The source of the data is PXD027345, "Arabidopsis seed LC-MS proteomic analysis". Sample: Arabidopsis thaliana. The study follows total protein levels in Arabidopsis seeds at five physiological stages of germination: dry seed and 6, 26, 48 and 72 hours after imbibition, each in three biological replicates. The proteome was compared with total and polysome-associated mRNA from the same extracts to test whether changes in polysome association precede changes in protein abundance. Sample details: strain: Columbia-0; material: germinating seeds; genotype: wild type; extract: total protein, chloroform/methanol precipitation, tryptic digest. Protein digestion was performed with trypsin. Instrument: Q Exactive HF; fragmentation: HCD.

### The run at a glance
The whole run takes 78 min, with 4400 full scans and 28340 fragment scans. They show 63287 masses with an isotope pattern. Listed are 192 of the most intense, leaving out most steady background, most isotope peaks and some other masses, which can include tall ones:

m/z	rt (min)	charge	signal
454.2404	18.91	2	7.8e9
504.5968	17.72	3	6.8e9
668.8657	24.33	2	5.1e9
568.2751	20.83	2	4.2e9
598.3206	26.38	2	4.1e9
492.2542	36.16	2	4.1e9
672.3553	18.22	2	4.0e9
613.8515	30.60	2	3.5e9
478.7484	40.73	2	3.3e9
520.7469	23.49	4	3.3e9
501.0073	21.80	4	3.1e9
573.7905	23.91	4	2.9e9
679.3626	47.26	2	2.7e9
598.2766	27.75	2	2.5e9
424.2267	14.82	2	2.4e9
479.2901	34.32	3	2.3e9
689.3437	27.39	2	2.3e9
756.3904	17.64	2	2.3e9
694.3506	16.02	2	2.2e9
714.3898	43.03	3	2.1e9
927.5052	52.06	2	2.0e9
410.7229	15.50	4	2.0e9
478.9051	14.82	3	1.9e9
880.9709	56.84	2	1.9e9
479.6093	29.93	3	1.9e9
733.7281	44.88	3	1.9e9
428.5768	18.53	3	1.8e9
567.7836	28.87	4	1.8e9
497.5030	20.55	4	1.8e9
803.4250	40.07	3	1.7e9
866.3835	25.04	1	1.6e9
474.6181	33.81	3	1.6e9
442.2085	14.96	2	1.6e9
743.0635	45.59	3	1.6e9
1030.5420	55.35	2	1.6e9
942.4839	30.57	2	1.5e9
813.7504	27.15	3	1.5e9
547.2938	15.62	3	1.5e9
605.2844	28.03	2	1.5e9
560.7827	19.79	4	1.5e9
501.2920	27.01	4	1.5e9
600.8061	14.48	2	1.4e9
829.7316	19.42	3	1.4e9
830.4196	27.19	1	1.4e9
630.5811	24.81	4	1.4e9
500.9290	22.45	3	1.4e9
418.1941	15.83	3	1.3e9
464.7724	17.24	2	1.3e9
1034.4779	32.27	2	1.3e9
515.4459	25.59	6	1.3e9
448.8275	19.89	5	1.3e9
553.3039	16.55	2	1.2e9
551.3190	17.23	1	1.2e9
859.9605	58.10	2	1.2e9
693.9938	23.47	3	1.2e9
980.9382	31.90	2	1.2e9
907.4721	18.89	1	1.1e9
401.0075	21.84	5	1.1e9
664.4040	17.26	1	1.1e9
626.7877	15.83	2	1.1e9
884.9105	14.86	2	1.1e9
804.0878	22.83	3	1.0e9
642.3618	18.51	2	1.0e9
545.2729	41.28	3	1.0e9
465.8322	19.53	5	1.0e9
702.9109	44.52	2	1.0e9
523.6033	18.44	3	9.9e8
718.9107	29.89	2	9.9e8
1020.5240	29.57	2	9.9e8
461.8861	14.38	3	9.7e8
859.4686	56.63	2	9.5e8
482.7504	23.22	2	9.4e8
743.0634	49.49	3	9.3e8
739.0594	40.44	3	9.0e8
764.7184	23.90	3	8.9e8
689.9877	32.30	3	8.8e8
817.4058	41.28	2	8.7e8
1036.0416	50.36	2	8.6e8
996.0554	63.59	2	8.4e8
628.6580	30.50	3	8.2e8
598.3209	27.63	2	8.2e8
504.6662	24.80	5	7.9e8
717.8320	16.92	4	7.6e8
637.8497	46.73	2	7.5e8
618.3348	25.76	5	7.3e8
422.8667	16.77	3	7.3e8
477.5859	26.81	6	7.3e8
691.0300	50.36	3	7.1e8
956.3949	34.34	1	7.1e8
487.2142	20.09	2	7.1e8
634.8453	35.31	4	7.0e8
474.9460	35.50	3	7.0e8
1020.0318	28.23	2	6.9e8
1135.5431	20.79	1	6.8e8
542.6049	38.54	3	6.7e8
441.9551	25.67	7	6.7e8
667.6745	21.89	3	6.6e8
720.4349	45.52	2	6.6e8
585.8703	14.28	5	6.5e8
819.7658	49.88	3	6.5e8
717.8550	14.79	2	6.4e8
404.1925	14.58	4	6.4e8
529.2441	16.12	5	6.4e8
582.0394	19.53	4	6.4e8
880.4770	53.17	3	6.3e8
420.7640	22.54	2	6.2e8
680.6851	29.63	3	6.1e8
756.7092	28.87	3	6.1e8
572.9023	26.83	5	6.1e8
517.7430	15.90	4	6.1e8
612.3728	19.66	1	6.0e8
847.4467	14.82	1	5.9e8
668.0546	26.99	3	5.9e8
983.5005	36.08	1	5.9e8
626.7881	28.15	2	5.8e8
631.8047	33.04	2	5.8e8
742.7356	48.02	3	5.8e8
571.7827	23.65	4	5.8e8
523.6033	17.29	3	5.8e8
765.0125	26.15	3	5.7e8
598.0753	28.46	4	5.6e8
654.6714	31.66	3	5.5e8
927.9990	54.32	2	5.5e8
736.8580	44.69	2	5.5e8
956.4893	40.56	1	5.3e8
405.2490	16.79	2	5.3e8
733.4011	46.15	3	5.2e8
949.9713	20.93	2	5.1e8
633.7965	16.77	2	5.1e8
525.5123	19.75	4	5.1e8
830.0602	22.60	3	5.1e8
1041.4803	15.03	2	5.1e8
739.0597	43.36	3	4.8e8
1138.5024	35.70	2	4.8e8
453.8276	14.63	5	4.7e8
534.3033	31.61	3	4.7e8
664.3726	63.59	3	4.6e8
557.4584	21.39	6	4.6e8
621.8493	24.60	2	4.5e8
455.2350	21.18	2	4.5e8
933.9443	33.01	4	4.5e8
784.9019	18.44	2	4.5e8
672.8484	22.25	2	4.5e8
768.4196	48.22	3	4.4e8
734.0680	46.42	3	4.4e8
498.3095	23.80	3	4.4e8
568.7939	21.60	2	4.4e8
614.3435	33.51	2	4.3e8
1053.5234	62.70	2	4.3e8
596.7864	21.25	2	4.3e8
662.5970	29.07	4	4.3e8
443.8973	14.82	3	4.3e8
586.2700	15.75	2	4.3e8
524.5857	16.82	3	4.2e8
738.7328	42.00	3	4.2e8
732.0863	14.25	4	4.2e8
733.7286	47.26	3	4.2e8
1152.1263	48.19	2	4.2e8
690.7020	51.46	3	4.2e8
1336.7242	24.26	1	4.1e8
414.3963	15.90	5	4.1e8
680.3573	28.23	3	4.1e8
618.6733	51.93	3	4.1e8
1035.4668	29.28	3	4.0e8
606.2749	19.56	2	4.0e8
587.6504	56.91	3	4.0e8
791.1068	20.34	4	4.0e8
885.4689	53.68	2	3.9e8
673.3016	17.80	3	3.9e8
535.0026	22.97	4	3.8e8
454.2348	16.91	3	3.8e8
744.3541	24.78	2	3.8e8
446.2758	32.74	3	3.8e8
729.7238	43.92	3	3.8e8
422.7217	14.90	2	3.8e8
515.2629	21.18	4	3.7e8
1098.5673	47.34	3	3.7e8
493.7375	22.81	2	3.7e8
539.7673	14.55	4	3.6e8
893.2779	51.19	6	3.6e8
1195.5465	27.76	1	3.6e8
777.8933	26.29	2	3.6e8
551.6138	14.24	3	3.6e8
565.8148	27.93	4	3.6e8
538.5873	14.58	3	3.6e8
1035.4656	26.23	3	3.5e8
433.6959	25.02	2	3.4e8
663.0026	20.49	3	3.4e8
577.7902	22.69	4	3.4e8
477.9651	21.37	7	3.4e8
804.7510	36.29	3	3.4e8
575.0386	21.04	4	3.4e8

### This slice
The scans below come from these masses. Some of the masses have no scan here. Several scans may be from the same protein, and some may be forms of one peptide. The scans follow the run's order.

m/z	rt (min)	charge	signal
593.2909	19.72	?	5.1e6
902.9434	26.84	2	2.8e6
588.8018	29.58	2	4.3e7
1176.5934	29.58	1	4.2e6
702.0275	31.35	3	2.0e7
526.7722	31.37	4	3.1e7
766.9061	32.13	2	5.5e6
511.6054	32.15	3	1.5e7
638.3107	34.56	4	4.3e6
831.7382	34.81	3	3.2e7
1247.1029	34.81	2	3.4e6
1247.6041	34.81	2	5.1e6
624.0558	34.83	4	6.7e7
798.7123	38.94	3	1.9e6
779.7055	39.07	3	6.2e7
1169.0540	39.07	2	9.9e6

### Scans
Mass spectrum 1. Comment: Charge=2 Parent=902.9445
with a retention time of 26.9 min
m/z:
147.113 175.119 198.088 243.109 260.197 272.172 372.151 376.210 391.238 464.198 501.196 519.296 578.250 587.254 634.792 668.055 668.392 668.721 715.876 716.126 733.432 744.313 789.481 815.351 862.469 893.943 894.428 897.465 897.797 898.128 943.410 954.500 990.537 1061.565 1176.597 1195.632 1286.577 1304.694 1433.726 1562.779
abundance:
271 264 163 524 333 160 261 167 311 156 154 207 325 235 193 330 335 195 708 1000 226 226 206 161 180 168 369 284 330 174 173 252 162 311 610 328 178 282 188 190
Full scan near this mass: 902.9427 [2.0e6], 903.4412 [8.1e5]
Assignments: y1 (147.113); b2 (243.109); y2 (260.197); b3 (372.151); y3 (391.238); b4 (501.196); y4 (519.296); b10-H2O(2+) (578.250); b10(2+) (587.254); b11-H2O(2+) (634.792); y6 (733.432); b6 (744.313); b7 (815.351); y7 (862.469); prec-H2O(2+) (893.943); prec-NH3(2+) (894.428); b8 (943.410); y8 (990.537); y9 (1061.565); y10 (1176.597); b11 (1286.577); y11 (1304.694); y12 (1433.726); y13 (1562.779)
Best candidate: [+57.0215]-GQEEKDAQETLQMLK (75%)
Source protein: NADPH-dependent aldehyde reductase 1, chloroplastic (ChlADR1, Q9FZ42), if the peptide is right

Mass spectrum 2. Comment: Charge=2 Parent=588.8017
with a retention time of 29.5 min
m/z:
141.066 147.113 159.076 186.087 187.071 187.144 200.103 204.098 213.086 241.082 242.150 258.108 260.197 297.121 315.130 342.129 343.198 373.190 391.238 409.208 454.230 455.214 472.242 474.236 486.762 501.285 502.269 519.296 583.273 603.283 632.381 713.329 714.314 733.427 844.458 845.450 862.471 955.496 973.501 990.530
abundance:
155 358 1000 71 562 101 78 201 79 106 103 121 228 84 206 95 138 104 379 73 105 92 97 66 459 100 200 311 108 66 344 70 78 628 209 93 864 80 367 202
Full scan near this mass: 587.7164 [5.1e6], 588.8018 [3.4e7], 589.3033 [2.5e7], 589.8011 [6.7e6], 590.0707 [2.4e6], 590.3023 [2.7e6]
Assignments: y1 (147.113); a2 (159.076); b2 (187.071); int(AQ) (200.103); int(LQ) (242.150); int(QE) (258.108); y2 (260.197); b3-H2O (297.121); b3 (315.130); int(TLQ) (343.198); int(LQM) (373.190); y3 (391.238); int(QETL) (472.242); int(TLQM) (474.236); y8-H2O(2+) (486.762); y4-H2O (501.285); y4-NH3 (502.269); y4 (519.296); y5 (632.381); y6 (733.427); y7-H2O (844.458); y7-NH3 (845.450); y7 (862.471); y8-NH3 (973.501); y8 (990.530)
Best candidate: DAQETLQMLK (99%)
Source protein: NADPH-dependent aldehyde reductase 1, chloroplastic (ChlADR1, Q9FZ42)

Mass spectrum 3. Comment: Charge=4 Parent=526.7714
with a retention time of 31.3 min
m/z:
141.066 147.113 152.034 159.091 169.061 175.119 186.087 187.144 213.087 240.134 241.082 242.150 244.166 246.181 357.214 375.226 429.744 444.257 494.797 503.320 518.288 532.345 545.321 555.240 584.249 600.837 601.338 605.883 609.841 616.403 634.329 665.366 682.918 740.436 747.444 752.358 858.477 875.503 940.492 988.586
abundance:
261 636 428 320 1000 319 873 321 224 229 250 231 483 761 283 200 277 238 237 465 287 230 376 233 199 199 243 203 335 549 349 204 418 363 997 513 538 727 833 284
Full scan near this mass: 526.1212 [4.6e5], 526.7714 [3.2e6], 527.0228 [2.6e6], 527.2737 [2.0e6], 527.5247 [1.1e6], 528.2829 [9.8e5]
Assignments: y1 (147.113); b2-NH3 (169.061); b2 (186.087); int(LQ) (242.150); y2 (246.181); y3-H2O (357.214); y3 (375.226); y7-NH3(2+) (429.744); y8(2+) (494.797); y4 (503.320); y9(2+) (545.321); b5-NH3 (555.240); y10-H2O(2+) (600.837); y10-H2O(2+) isotope (601.338); y10(2+) (609.841); y5 (616.403); y6 (747.444); y7-NH3 (858.477); y7 (875.503); y8 (988.586)
Best candidate: GQEEKDAQETLQMLKEVK (99%)
Source protein: NADPH-dependent aldehyde reductase 1, chloroplastic (ChlADR1, Q9FZ42)

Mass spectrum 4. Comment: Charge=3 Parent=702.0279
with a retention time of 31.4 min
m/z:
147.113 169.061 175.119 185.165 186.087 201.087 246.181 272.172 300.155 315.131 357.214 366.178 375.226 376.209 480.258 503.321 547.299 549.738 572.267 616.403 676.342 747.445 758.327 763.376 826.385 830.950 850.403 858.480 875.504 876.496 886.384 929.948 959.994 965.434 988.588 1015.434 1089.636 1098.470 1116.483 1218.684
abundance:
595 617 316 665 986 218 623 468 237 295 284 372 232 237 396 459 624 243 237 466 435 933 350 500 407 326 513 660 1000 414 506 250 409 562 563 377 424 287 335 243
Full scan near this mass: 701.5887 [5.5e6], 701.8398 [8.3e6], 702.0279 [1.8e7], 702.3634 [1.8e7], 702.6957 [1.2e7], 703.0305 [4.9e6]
Same neutral mass as scan 3, in a different charge state and at about the same time. Shared peaks include that scan's y1, y2, y3, y4, y5, y6, y7 and y8.
Assignments: y1 (147.113); b2-NH3 (169.061); b2 (186.087); y2 (246.181); b3 (315.131); y3-H2O (357.214); y3 (375.226); y4 (503.321); b10-H2O(2+) (549.738); b5 (572.267); y5 (616.403); y6 (747.445); b7 (758.327); y14(2+) (830.950); y7-NH3 (858.480); y7 (875.504); b8 (886.384); b16(2+) (929.948); y16(2+) (959.994); y8 (988.588); b9 (1015.434); y9 (1089.636); b10-H2O (1098.470); b10 (1116.483); y10 (1218.684)
Best candidate: GQEEKDAQETLQMLKEVK (99%)
Source protein: NADPH-dependent aldehyde reductase 1, chloroplastic (ChlADR1, Q9FZ42)

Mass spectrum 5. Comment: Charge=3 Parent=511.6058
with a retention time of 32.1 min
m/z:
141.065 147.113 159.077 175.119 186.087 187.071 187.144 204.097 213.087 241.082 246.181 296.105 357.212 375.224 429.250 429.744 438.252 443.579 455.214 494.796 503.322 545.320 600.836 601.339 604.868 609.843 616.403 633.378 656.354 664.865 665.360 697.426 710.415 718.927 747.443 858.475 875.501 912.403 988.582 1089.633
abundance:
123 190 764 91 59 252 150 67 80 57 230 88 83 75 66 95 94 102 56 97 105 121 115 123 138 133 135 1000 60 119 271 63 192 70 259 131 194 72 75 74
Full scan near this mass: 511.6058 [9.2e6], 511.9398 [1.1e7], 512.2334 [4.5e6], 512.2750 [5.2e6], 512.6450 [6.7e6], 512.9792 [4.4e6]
Relative to scan 2, this peptide measures about 356.21 Da heavier. Recurring here: that scan's b2 and y1. Shifted by that mass: scan 2's y2 to 616.403 (y5 here), y3 to 747.443 (y6 here), y4 to 875.501 (y7 here), y5 to 988.582 (y8 here), y6 to 1089.633 (y9 here).
Assignments: y1 (147.113); a2 (159.077); b2 (187.071); y2 (246.181); y3-H2O (357.212); y3 (375.224); y7-H2O(2+) (429.250); y7-NH3(2+) (429.744); y7(2+) (438.252); y8(2+) (494.796); y4 (503.322); y9(2+) (545.320); y10-H2O(2+) (600.836); y10-H2O(2+) isotope (601.339); y10(2+) (609.843); y5 (616.403); y11-H2O(2+) (664.865); y11-NH3(2+) (665.360); y6 (747.443); y7-NH3 (858.475); y7 (875.501); y8 (988.582); y9 (1089.633)
Best candidate: DAQETLQMLKEVK (99%)
Source protein: NADPH-dependent aldehyde reductase 1, chloroplastic (ChlADR1, Q9FZ42)

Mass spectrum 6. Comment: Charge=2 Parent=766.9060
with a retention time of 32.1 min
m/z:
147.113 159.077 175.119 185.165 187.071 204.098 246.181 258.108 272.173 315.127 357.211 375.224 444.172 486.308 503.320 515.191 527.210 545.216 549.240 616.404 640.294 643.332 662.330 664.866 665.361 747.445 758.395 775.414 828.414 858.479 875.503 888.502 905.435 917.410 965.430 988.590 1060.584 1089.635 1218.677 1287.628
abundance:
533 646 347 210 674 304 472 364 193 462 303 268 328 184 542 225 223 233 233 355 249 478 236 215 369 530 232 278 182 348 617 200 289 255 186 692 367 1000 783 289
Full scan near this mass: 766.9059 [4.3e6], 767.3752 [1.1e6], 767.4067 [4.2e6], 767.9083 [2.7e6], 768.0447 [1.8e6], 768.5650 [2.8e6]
The same neutral mass as scan 5, at another charge and at about the same time. The peaks in common include scan 5's y2, y3, y4, y5, y6, y7, y8 and y9.
Assignments: y1 (147.113); a2 (159.077); b2 (187.071); y2 (246.181); int(QE) (258.108); b3 (315.127); y3-H2O (357.211); y3 (375.224); b4 (444.172); y4 (503.320); b5-H2O (527.210); b5 (545.216); y5 (616.404); b6-H2O (640.294); y11-H2O(2+) (664.866); y11-NH3(2+) (665.361); y6 (747.445); prec-NH3(2+) (758.395); y7-NH3 (858.479); y7 (875.503); b8 (917.410); y8 (988.590); y9 (1089.635); y10 (1218.677); b11 (1287.628)
Best candidate: DAQETLQMLKEVK (99%)
Source protein: NADPH-dependent aldehyde reductase 1, chloroplastic (ChlADR1, Q9FZ42)

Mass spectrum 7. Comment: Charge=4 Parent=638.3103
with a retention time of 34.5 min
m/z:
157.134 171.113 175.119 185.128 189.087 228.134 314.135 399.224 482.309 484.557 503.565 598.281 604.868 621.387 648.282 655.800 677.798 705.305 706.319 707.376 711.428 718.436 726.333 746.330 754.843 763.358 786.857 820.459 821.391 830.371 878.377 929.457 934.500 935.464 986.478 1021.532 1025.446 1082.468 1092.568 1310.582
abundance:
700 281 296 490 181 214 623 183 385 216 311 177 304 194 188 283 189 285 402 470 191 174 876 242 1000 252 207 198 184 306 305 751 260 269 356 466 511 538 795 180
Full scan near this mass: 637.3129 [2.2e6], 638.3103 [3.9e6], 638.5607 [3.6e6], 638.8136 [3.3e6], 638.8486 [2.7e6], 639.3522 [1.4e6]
Assignments: y1 (175.119); b2 (189.087); int(PTD) (314.135); y12(3+) (503.565); y9(2+) (598.281); b6 (648.282); y11(2+) (706.319); y5-NH3 (746.330); y12(2+) (754.843); y5 (763.358); y6 (878.377); b9 (929.457); y7 (1025.446); y8 (1082.468); y10 (1310.582)
Best candidate: TSDSKEPIAIPTDLGFDENC[+57.0215]K[+57.0215]R (60%); TSDSKEPIAIPTDLGFDE[+57.0215]NC[+57.0215]KR (10%)
Source protein: NADPH-dependent aldehyde reductase 1, chloroplastic (ChlADR1, Q9FZ42), if the peptide is right

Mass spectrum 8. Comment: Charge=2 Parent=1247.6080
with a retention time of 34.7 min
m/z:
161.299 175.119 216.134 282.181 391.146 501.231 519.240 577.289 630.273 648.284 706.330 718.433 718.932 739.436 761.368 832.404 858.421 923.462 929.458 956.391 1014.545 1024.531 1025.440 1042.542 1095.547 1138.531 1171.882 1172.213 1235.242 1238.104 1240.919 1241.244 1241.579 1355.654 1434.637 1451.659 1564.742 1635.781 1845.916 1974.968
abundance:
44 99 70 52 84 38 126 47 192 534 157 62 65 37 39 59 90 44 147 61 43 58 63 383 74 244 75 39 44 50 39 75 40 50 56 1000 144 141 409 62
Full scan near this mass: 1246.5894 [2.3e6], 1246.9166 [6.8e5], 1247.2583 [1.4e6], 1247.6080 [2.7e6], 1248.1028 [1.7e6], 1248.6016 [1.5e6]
Assignments: y1 (175.119); int(SK) (216.134); int(PIA) (282.181); b4 (391.146); b5-H2O (501.231); b5 (519.240); y4 (577.289); b6-H2O (630.273); b6 (648.284); y5 (706.330); b8 (858.421); y16(2+) (923.462); b9 (929.458); a10 (1014.545); b10-H2O (1024.531); y8 (1025.440); b10 (1042.542); y19(2+) (1095.547); y9 (1138.531); prec-H2O(2+) (1238.104); y12-NH3 (1434.637); y12 (1451.659); y13 (1564.742); y14 (1635.781); y16 (1845.916); y17 (1974.968)
Best candidate: TSDSKEPIAIPTDLGFDENC[+57.0215]KR selected as M+1 (99%)
Source protein: NADPH-dependent aldehyde reductase 1, chloroplastic (ChlADR1, Q9FZ42)

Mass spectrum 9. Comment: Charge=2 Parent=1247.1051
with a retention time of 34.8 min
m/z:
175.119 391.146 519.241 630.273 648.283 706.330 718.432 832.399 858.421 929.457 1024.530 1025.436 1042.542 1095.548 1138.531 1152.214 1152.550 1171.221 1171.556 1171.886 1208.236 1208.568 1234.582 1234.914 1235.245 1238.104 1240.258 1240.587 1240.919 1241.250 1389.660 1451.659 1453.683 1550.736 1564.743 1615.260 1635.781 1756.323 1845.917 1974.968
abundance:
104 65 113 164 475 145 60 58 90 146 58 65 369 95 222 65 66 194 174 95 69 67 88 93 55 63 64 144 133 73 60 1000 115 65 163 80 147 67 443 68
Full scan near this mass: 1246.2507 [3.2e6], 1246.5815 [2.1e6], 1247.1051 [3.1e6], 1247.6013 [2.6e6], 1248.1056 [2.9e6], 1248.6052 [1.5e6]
Assignments: y1 (175.119); b4 (391.146); b5 (519.241); b6-H2O (630.273); b6 (648.283); y5 (706.330); b8 (858.421); b9 (929.457); b10-H2O (1024.530); b10 (1042.542); y19(2+) (1095.548); y9 (1138.531); prec-H2O(2+) (1238.104); y12 (1451.659); y13 (1564.743); y14 (1635.781); y16 (1845.917); y17 (1974.968)
Best candidate: TSDSKEPIAIPTDLGFDENC[+57.0215]KR (99%)
Source protein: NADPH-dependent aldehyde reductase 1, chloroplastic (ChlADR1, Q9FZ42)

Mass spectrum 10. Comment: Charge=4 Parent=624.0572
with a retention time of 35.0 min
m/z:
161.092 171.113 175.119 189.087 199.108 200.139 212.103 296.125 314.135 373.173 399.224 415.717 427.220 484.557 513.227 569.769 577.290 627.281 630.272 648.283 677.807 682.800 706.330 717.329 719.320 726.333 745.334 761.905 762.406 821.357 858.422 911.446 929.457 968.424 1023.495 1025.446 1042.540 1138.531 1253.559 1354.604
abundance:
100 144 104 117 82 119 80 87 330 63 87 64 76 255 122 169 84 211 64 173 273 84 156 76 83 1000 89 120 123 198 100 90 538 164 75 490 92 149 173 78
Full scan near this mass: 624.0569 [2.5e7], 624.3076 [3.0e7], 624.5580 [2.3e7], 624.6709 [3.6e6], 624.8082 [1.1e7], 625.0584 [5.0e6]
Same neutral mass as scan 9, in a different charge state and at about the same time. The peaks in common include scan 9's b6, b8, b9, b10, y1, y5 and y9.
Assignments: a2 (161.092); int(LG) (171.113); y1 (175.119); b2 (189.087); int(PT) (199.108); int(PTD-H2O) (296.125); int(PTD) (314.135); b7(2+) (373.173); int(IPTD) (427.220); y12(3+) (484.557); y8(2+) (513.227); y9(2+) (569.769); y4 (577.290); y10(2+) (627.281); b6-H2O (630.272); b6 (648.283); y11(2+) (677.807); y5 (706.330); y12-H2O(2+) (717.329); y12(2+) (726.333); b7 (745.334); y6 (821.357); b8 (858.422); b9-H2O (911.446); b9 (929.457); y7 (968.424); y8 (1025.446); b10 (1042.540); y9 (1138.531); y10 (1253.559); y11 (1354.604)
Best candidate: TSDSKEPIAIPTDLGFDENC[+57.0215]KR (99%)
Source protein: NADPH-dependent aldehyde reductase 1, chloroplastic (ChlADR1, Q9FZ42)

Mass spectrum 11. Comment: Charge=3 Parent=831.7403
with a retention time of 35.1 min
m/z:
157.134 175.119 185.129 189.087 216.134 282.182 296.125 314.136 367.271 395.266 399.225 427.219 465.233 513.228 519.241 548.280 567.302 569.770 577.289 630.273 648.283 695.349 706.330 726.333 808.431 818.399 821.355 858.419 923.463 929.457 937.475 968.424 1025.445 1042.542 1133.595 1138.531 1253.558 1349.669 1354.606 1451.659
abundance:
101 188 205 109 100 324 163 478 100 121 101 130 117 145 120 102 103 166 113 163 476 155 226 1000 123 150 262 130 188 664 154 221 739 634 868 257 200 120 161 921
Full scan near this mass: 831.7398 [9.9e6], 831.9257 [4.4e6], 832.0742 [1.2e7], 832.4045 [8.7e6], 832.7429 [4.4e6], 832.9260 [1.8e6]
The same neutral mass as scan 10, at another charge and at about the same time. Recurring here: that scan's y7, y8, y8(2+), y9, y9(2+), y10, y11 and y12(2+).
Assignments: int(IA-CO) (157.134); y1 (175.119); int(IA) (185.129); b2 (189.087); int(SK) (216.134); int(PIA) (282.182); int(PTD-H2O) (296.125); int(PTD) (314.136); int(PIAI) (395.266); int(IPTD) (427.219); b9(2+) (465.233); y8(2+) (513.228); b5 (519.241); y9(2+) (569.770); y4 (577.289); b6-H2O (630.273); b6 (648.283); y5 (706.330); y12(2+) (726.333); y14(2+) (818.399); y6 (821.355); b8 (858.419); y16(2+) (923.463); b9 (929.457); y7 (968.424); y8 (1025.445); b10 (1042.542); y9 (1138.531); y10 (1253.558); y11 (1354.606); y12 (1451.659)
Best candidate: TSDSKEPIAIPTDLGFDENC[+57.0215]KR (99%)
Source protein: NADPH-dependent aldehyde reductase 1, chloroplastic (ChlADR1, Q9FZ42)

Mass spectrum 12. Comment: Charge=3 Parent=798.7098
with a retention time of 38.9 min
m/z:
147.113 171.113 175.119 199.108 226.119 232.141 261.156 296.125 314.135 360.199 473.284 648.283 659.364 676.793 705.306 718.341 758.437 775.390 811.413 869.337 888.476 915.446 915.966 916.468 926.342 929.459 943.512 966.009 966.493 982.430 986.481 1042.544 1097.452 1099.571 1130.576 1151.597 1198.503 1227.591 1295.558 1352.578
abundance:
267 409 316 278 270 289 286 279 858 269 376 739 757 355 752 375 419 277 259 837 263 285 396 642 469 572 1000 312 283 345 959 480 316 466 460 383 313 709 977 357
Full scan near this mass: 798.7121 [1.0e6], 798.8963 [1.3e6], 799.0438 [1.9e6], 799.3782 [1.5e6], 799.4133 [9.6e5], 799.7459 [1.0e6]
Assignments: y1 (147.113); int(PTD-H2O) (296.125); int(PTD) (314.135); y11(2+) (648.283); b6 (705.306); b8 (915.446); y8 (982.430); b9 (986.481); y9 (1097.452); b10 (1099.571); y10 (1198.503); y11 (1295.558)
Best candidate: [+57.0215]-TSDSKEPIAIPTDLGFDENC[+57.0215]K (20%); TSDSK[+57.0215]EPIAIPTDLGFDENC[+57.0215]K (15%)
Source protein: NADPH-dependent aldehyde reductase 1, chloroplastic (ChlADR1, Q9FZ42), if the peptide is right

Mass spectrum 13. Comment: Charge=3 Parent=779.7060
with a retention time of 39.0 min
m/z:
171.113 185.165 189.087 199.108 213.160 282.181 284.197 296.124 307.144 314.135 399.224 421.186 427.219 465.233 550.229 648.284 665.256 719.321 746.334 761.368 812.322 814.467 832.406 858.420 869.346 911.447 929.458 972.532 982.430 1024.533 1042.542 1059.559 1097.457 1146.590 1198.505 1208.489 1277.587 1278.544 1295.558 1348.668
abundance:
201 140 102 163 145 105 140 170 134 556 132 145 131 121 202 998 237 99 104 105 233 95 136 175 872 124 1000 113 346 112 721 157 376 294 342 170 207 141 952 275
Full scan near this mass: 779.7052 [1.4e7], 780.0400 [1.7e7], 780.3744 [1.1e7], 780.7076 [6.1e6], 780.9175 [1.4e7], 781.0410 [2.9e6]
Against scan 9, this peptide measures about 156.10 Da lighter. The peaks in common include that scan's b6, b8, b9 and b10. Moved by the same mass: that scan's y5 to 550.229 (y4 here), y9 to 982.430 (y8 here), y12 to 1295.558 (y11 here).
Assignments: int(LG) (171.113); b2 (189.087); int(PT) (199.108); int(PIA) (282.181); int(PTD-H2O) (296.124); y2 (307.144); int(PTD) (314.135); y3 (421.186); int(IPTD) (427.219); b9(2+) (465.233); y4 (550.229); b6 (648.284); y5 (665.256); y6 (812.322); b8 (858.420); y7 (869.346); b9-H2O (911.447); b9 (929.458); y8 (982.430); b10-H2O (1024.533); b10 (1042.542); y9 (1097.457); y10 (1198.505); y11 (1295.558)
Best candidate: TSDSKEPIAIPTDLGFDENC[+57.0215]K (99%)
Source protein: NADPH-dependent aldehyde reductase 1, chloroplastic (ChlADR1, Q9FZ42)

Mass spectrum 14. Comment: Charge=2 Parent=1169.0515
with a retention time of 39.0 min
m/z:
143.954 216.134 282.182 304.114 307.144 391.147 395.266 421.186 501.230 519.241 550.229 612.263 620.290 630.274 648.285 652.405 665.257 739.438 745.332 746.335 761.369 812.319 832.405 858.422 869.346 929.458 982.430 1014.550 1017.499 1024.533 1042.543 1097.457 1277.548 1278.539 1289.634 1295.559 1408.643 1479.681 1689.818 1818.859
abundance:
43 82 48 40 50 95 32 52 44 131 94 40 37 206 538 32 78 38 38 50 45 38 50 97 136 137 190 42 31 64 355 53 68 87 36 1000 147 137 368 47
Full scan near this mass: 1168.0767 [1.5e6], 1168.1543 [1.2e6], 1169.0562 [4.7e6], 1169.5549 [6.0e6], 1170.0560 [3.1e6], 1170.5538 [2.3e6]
Same neutral mass as scan 13, in a different charge state and at about the same time. Shared peaks include scan 13's y3, y4, y5, y6, y7, y8, y9 and y11.
Assignments: int(SK) (216.134); int(PIA) (282.182); b3 (304.114); y2 (307.144); b4 (391.147); int(PIAI) (395.266); y3 (421.186); b5-H2O (501.230); b5 (519.241); y4 (550.229); a6 (620.290); b6-H2O (630.274); b6 (648.285); y5 (665.257); b7 (745.332); y6 (812.319); b8 (858.422); y7 (869.346); b9 (929.458); y8 (982.430); a10 (1014.550); y18(2+) (1017.499); b10-H2O (1024.533); b10 (1042.543); y9 (1097.457); y11-H2O (1277.548); y11-NH3 (1278.539); y11 (1295.559); y12 (1408.643); y13 (1479.681); y15 (1689.818); y16 (1818.859)
Best candidate: TSDSKEPIAIPTDLGFDENC[+57.0215]K (99%)
Source protein: NADPH-dependent aldehyde reductase 1, chloroplastic (ChlADR1, Q9FZ42)

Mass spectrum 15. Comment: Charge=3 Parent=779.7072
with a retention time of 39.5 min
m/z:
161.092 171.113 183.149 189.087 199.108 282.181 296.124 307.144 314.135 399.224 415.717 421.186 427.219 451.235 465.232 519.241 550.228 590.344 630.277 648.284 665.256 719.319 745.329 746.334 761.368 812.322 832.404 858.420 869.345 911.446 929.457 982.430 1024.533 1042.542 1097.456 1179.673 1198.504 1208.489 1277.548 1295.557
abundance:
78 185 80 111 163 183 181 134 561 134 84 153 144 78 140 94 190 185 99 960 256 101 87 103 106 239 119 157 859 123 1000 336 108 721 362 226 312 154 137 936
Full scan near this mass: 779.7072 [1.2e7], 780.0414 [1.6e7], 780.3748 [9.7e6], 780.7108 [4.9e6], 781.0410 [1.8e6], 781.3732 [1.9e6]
Same precursor as scan 13. The peaks in common include that scan's y4, y5, y6, y7, y8, y9, y10 and y11.
Assignments: a2 (161.092); int(LG) (171.113); b2 (189.087); int(PT) (199.108); int(PIA) (282.181); int(PTD-H2O) (296.124); y2 (307.144); int(PTD) (314.135); y3 (421.186); int(IPTD) (427.219); b9(2+) (465.232); b5 (519.241); y4 (550.228); b6-H2O (630.277); b6 (648.284); y5 (665.256); b7 (745.329); y6 (812.322); b8 (858.420); y7 (869.345); b9-H2O (911.446); b9 (929.457); y8 (982.430); b10-H2O (1024.533); b10 (1042.542); y9 (1097.456); y10 (1198.504); y11-H2O (1277.548); y11 (1295.557)
Best candidate: TSDSKEPIAIPTDLGFDENC[+57.0215]K (99%)
Source protein: NADPH-dependent aldehyde reductase 1, chloroplastic (ChlADR1, Q9FZ42)

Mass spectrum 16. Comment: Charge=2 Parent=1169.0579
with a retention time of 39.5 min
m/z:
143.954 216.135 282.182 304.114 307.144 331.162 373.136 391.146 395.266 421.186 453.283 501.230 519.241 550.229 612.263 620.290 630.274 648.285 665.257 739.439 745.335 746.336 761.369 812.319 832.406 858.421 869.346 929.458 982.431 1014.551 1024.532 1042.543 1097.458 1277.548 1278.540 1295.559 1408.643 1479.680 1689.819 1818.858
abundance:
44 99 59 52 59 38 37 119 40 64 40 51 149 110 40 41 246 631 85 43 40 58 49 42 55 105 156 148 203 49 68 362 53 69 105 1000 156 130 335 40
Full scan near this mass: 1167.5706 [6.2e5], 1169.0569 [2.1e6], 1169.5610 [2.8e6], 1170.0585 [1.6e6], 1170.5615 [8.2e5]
Same neutral mass as scan 15, in a different charge state and at about the same time. The peaks in common include scan 15's y3, y4, y5, y6, y7, y8, y9 and y11.
Assignments: int(SK) (216.135); int(PIA) (282.182); b3 (304.114); y2 (307.144); int(DSK) (331.162); b4-H2O (373.136); b4 (391.146); int(PIAI) (395.266); y3 (421.186); b5-H2O (501.230); b5 (519.241); y4 (550.229); a6 (620.290); b6-H2O (630.274); b6 (648.285); y5 (665.257); b7 (745.335); y6 (812.319); b8 (858.421); y7 (869.346); b9 (929.458); y8 (982.431); a10 (1014.551); b10-H2O (1024.532); b10 (1042.543); y9 (1097.458); y11-H2O (1277.548); y11-NH3 (1278.540); y11 (1295.559); y12 (1408.643); y13 (1479.680); y15 (1689.819); y16 (1818.858)
Best candidate: TSDSKEPIAIPTDLGFDENC[+57.0215]K (99%)
Source protein: NADPH-dependent aldehyde reductase 1, chloroplastic (ChlADR1, Q9FZ42)

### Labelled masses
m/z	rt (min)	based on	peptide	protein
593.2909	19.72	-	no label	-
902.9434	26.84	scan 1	[+57.0215]-GQEEKDAQETLQMLK (uncertain)	ChlADR1, if the peptide is right
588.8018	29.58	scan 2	DAQETLQMLK	ChlADR1
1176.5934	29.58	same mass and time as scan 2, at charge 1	DAQETLQMLK	ChlADR1
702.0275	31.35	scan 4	GQEEKDAQETLQMLKEVK	ChlADR1
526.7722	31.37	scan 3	GQEEKDAQETLQMLKEVK	ChlADR1
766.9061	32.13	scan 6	DAQETLQMLKEVK	ChlADR1
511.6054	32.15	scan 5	DAQETLQMLKEVK	ChlADR1
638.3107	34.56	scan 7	TSDSKEPIAIPTDLGFDENC[+57.0215]K[+57.0215]R (uncertain)	ChlADR1, if the peptide is right
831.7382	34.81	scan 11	TSDSKEPIAIPTDLGFDENC[+57.0215]KR	ChlADR1
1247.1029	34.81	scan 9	TSDSKEPIAIPTDLGFDENC[+57.0215]KR	ChlADR1
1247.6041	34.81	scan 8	TSDSKEPIAIPTDLGFDENC[+57.0215]KR selected as M+1	ChlADR1
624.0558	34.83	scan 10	TSDSKEPIAIPTDLGFDENC[+57.0215]KR	ChlADR1
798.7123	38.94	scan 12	[+57.0215]-TSDSKEPIAIPTDLGFDENC[+57.0215]K (only a guess)	ChlADR1, if the peptide is right
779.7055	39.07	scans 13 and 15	TSDSKEPIAIPTDLGFDENC[+57.0215]K	ChlADR1
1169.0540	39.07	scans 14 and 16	TSDSKEPIAIPTDLGFDENC[+57.0215]K	ChlADR1

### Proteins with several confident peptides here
- Scans 2, 3, 4, 5, 6, 8, 9, 10, 11, 13, 14, 15 and 16: 5 peptides of NADPH-dependent aldehyde reductase 1, chloroplastic (ChlADR1, Q9FZ42). These scans cover residues 71-110 of its 288 residues. Scans 1, 7 and 12 may belong here too.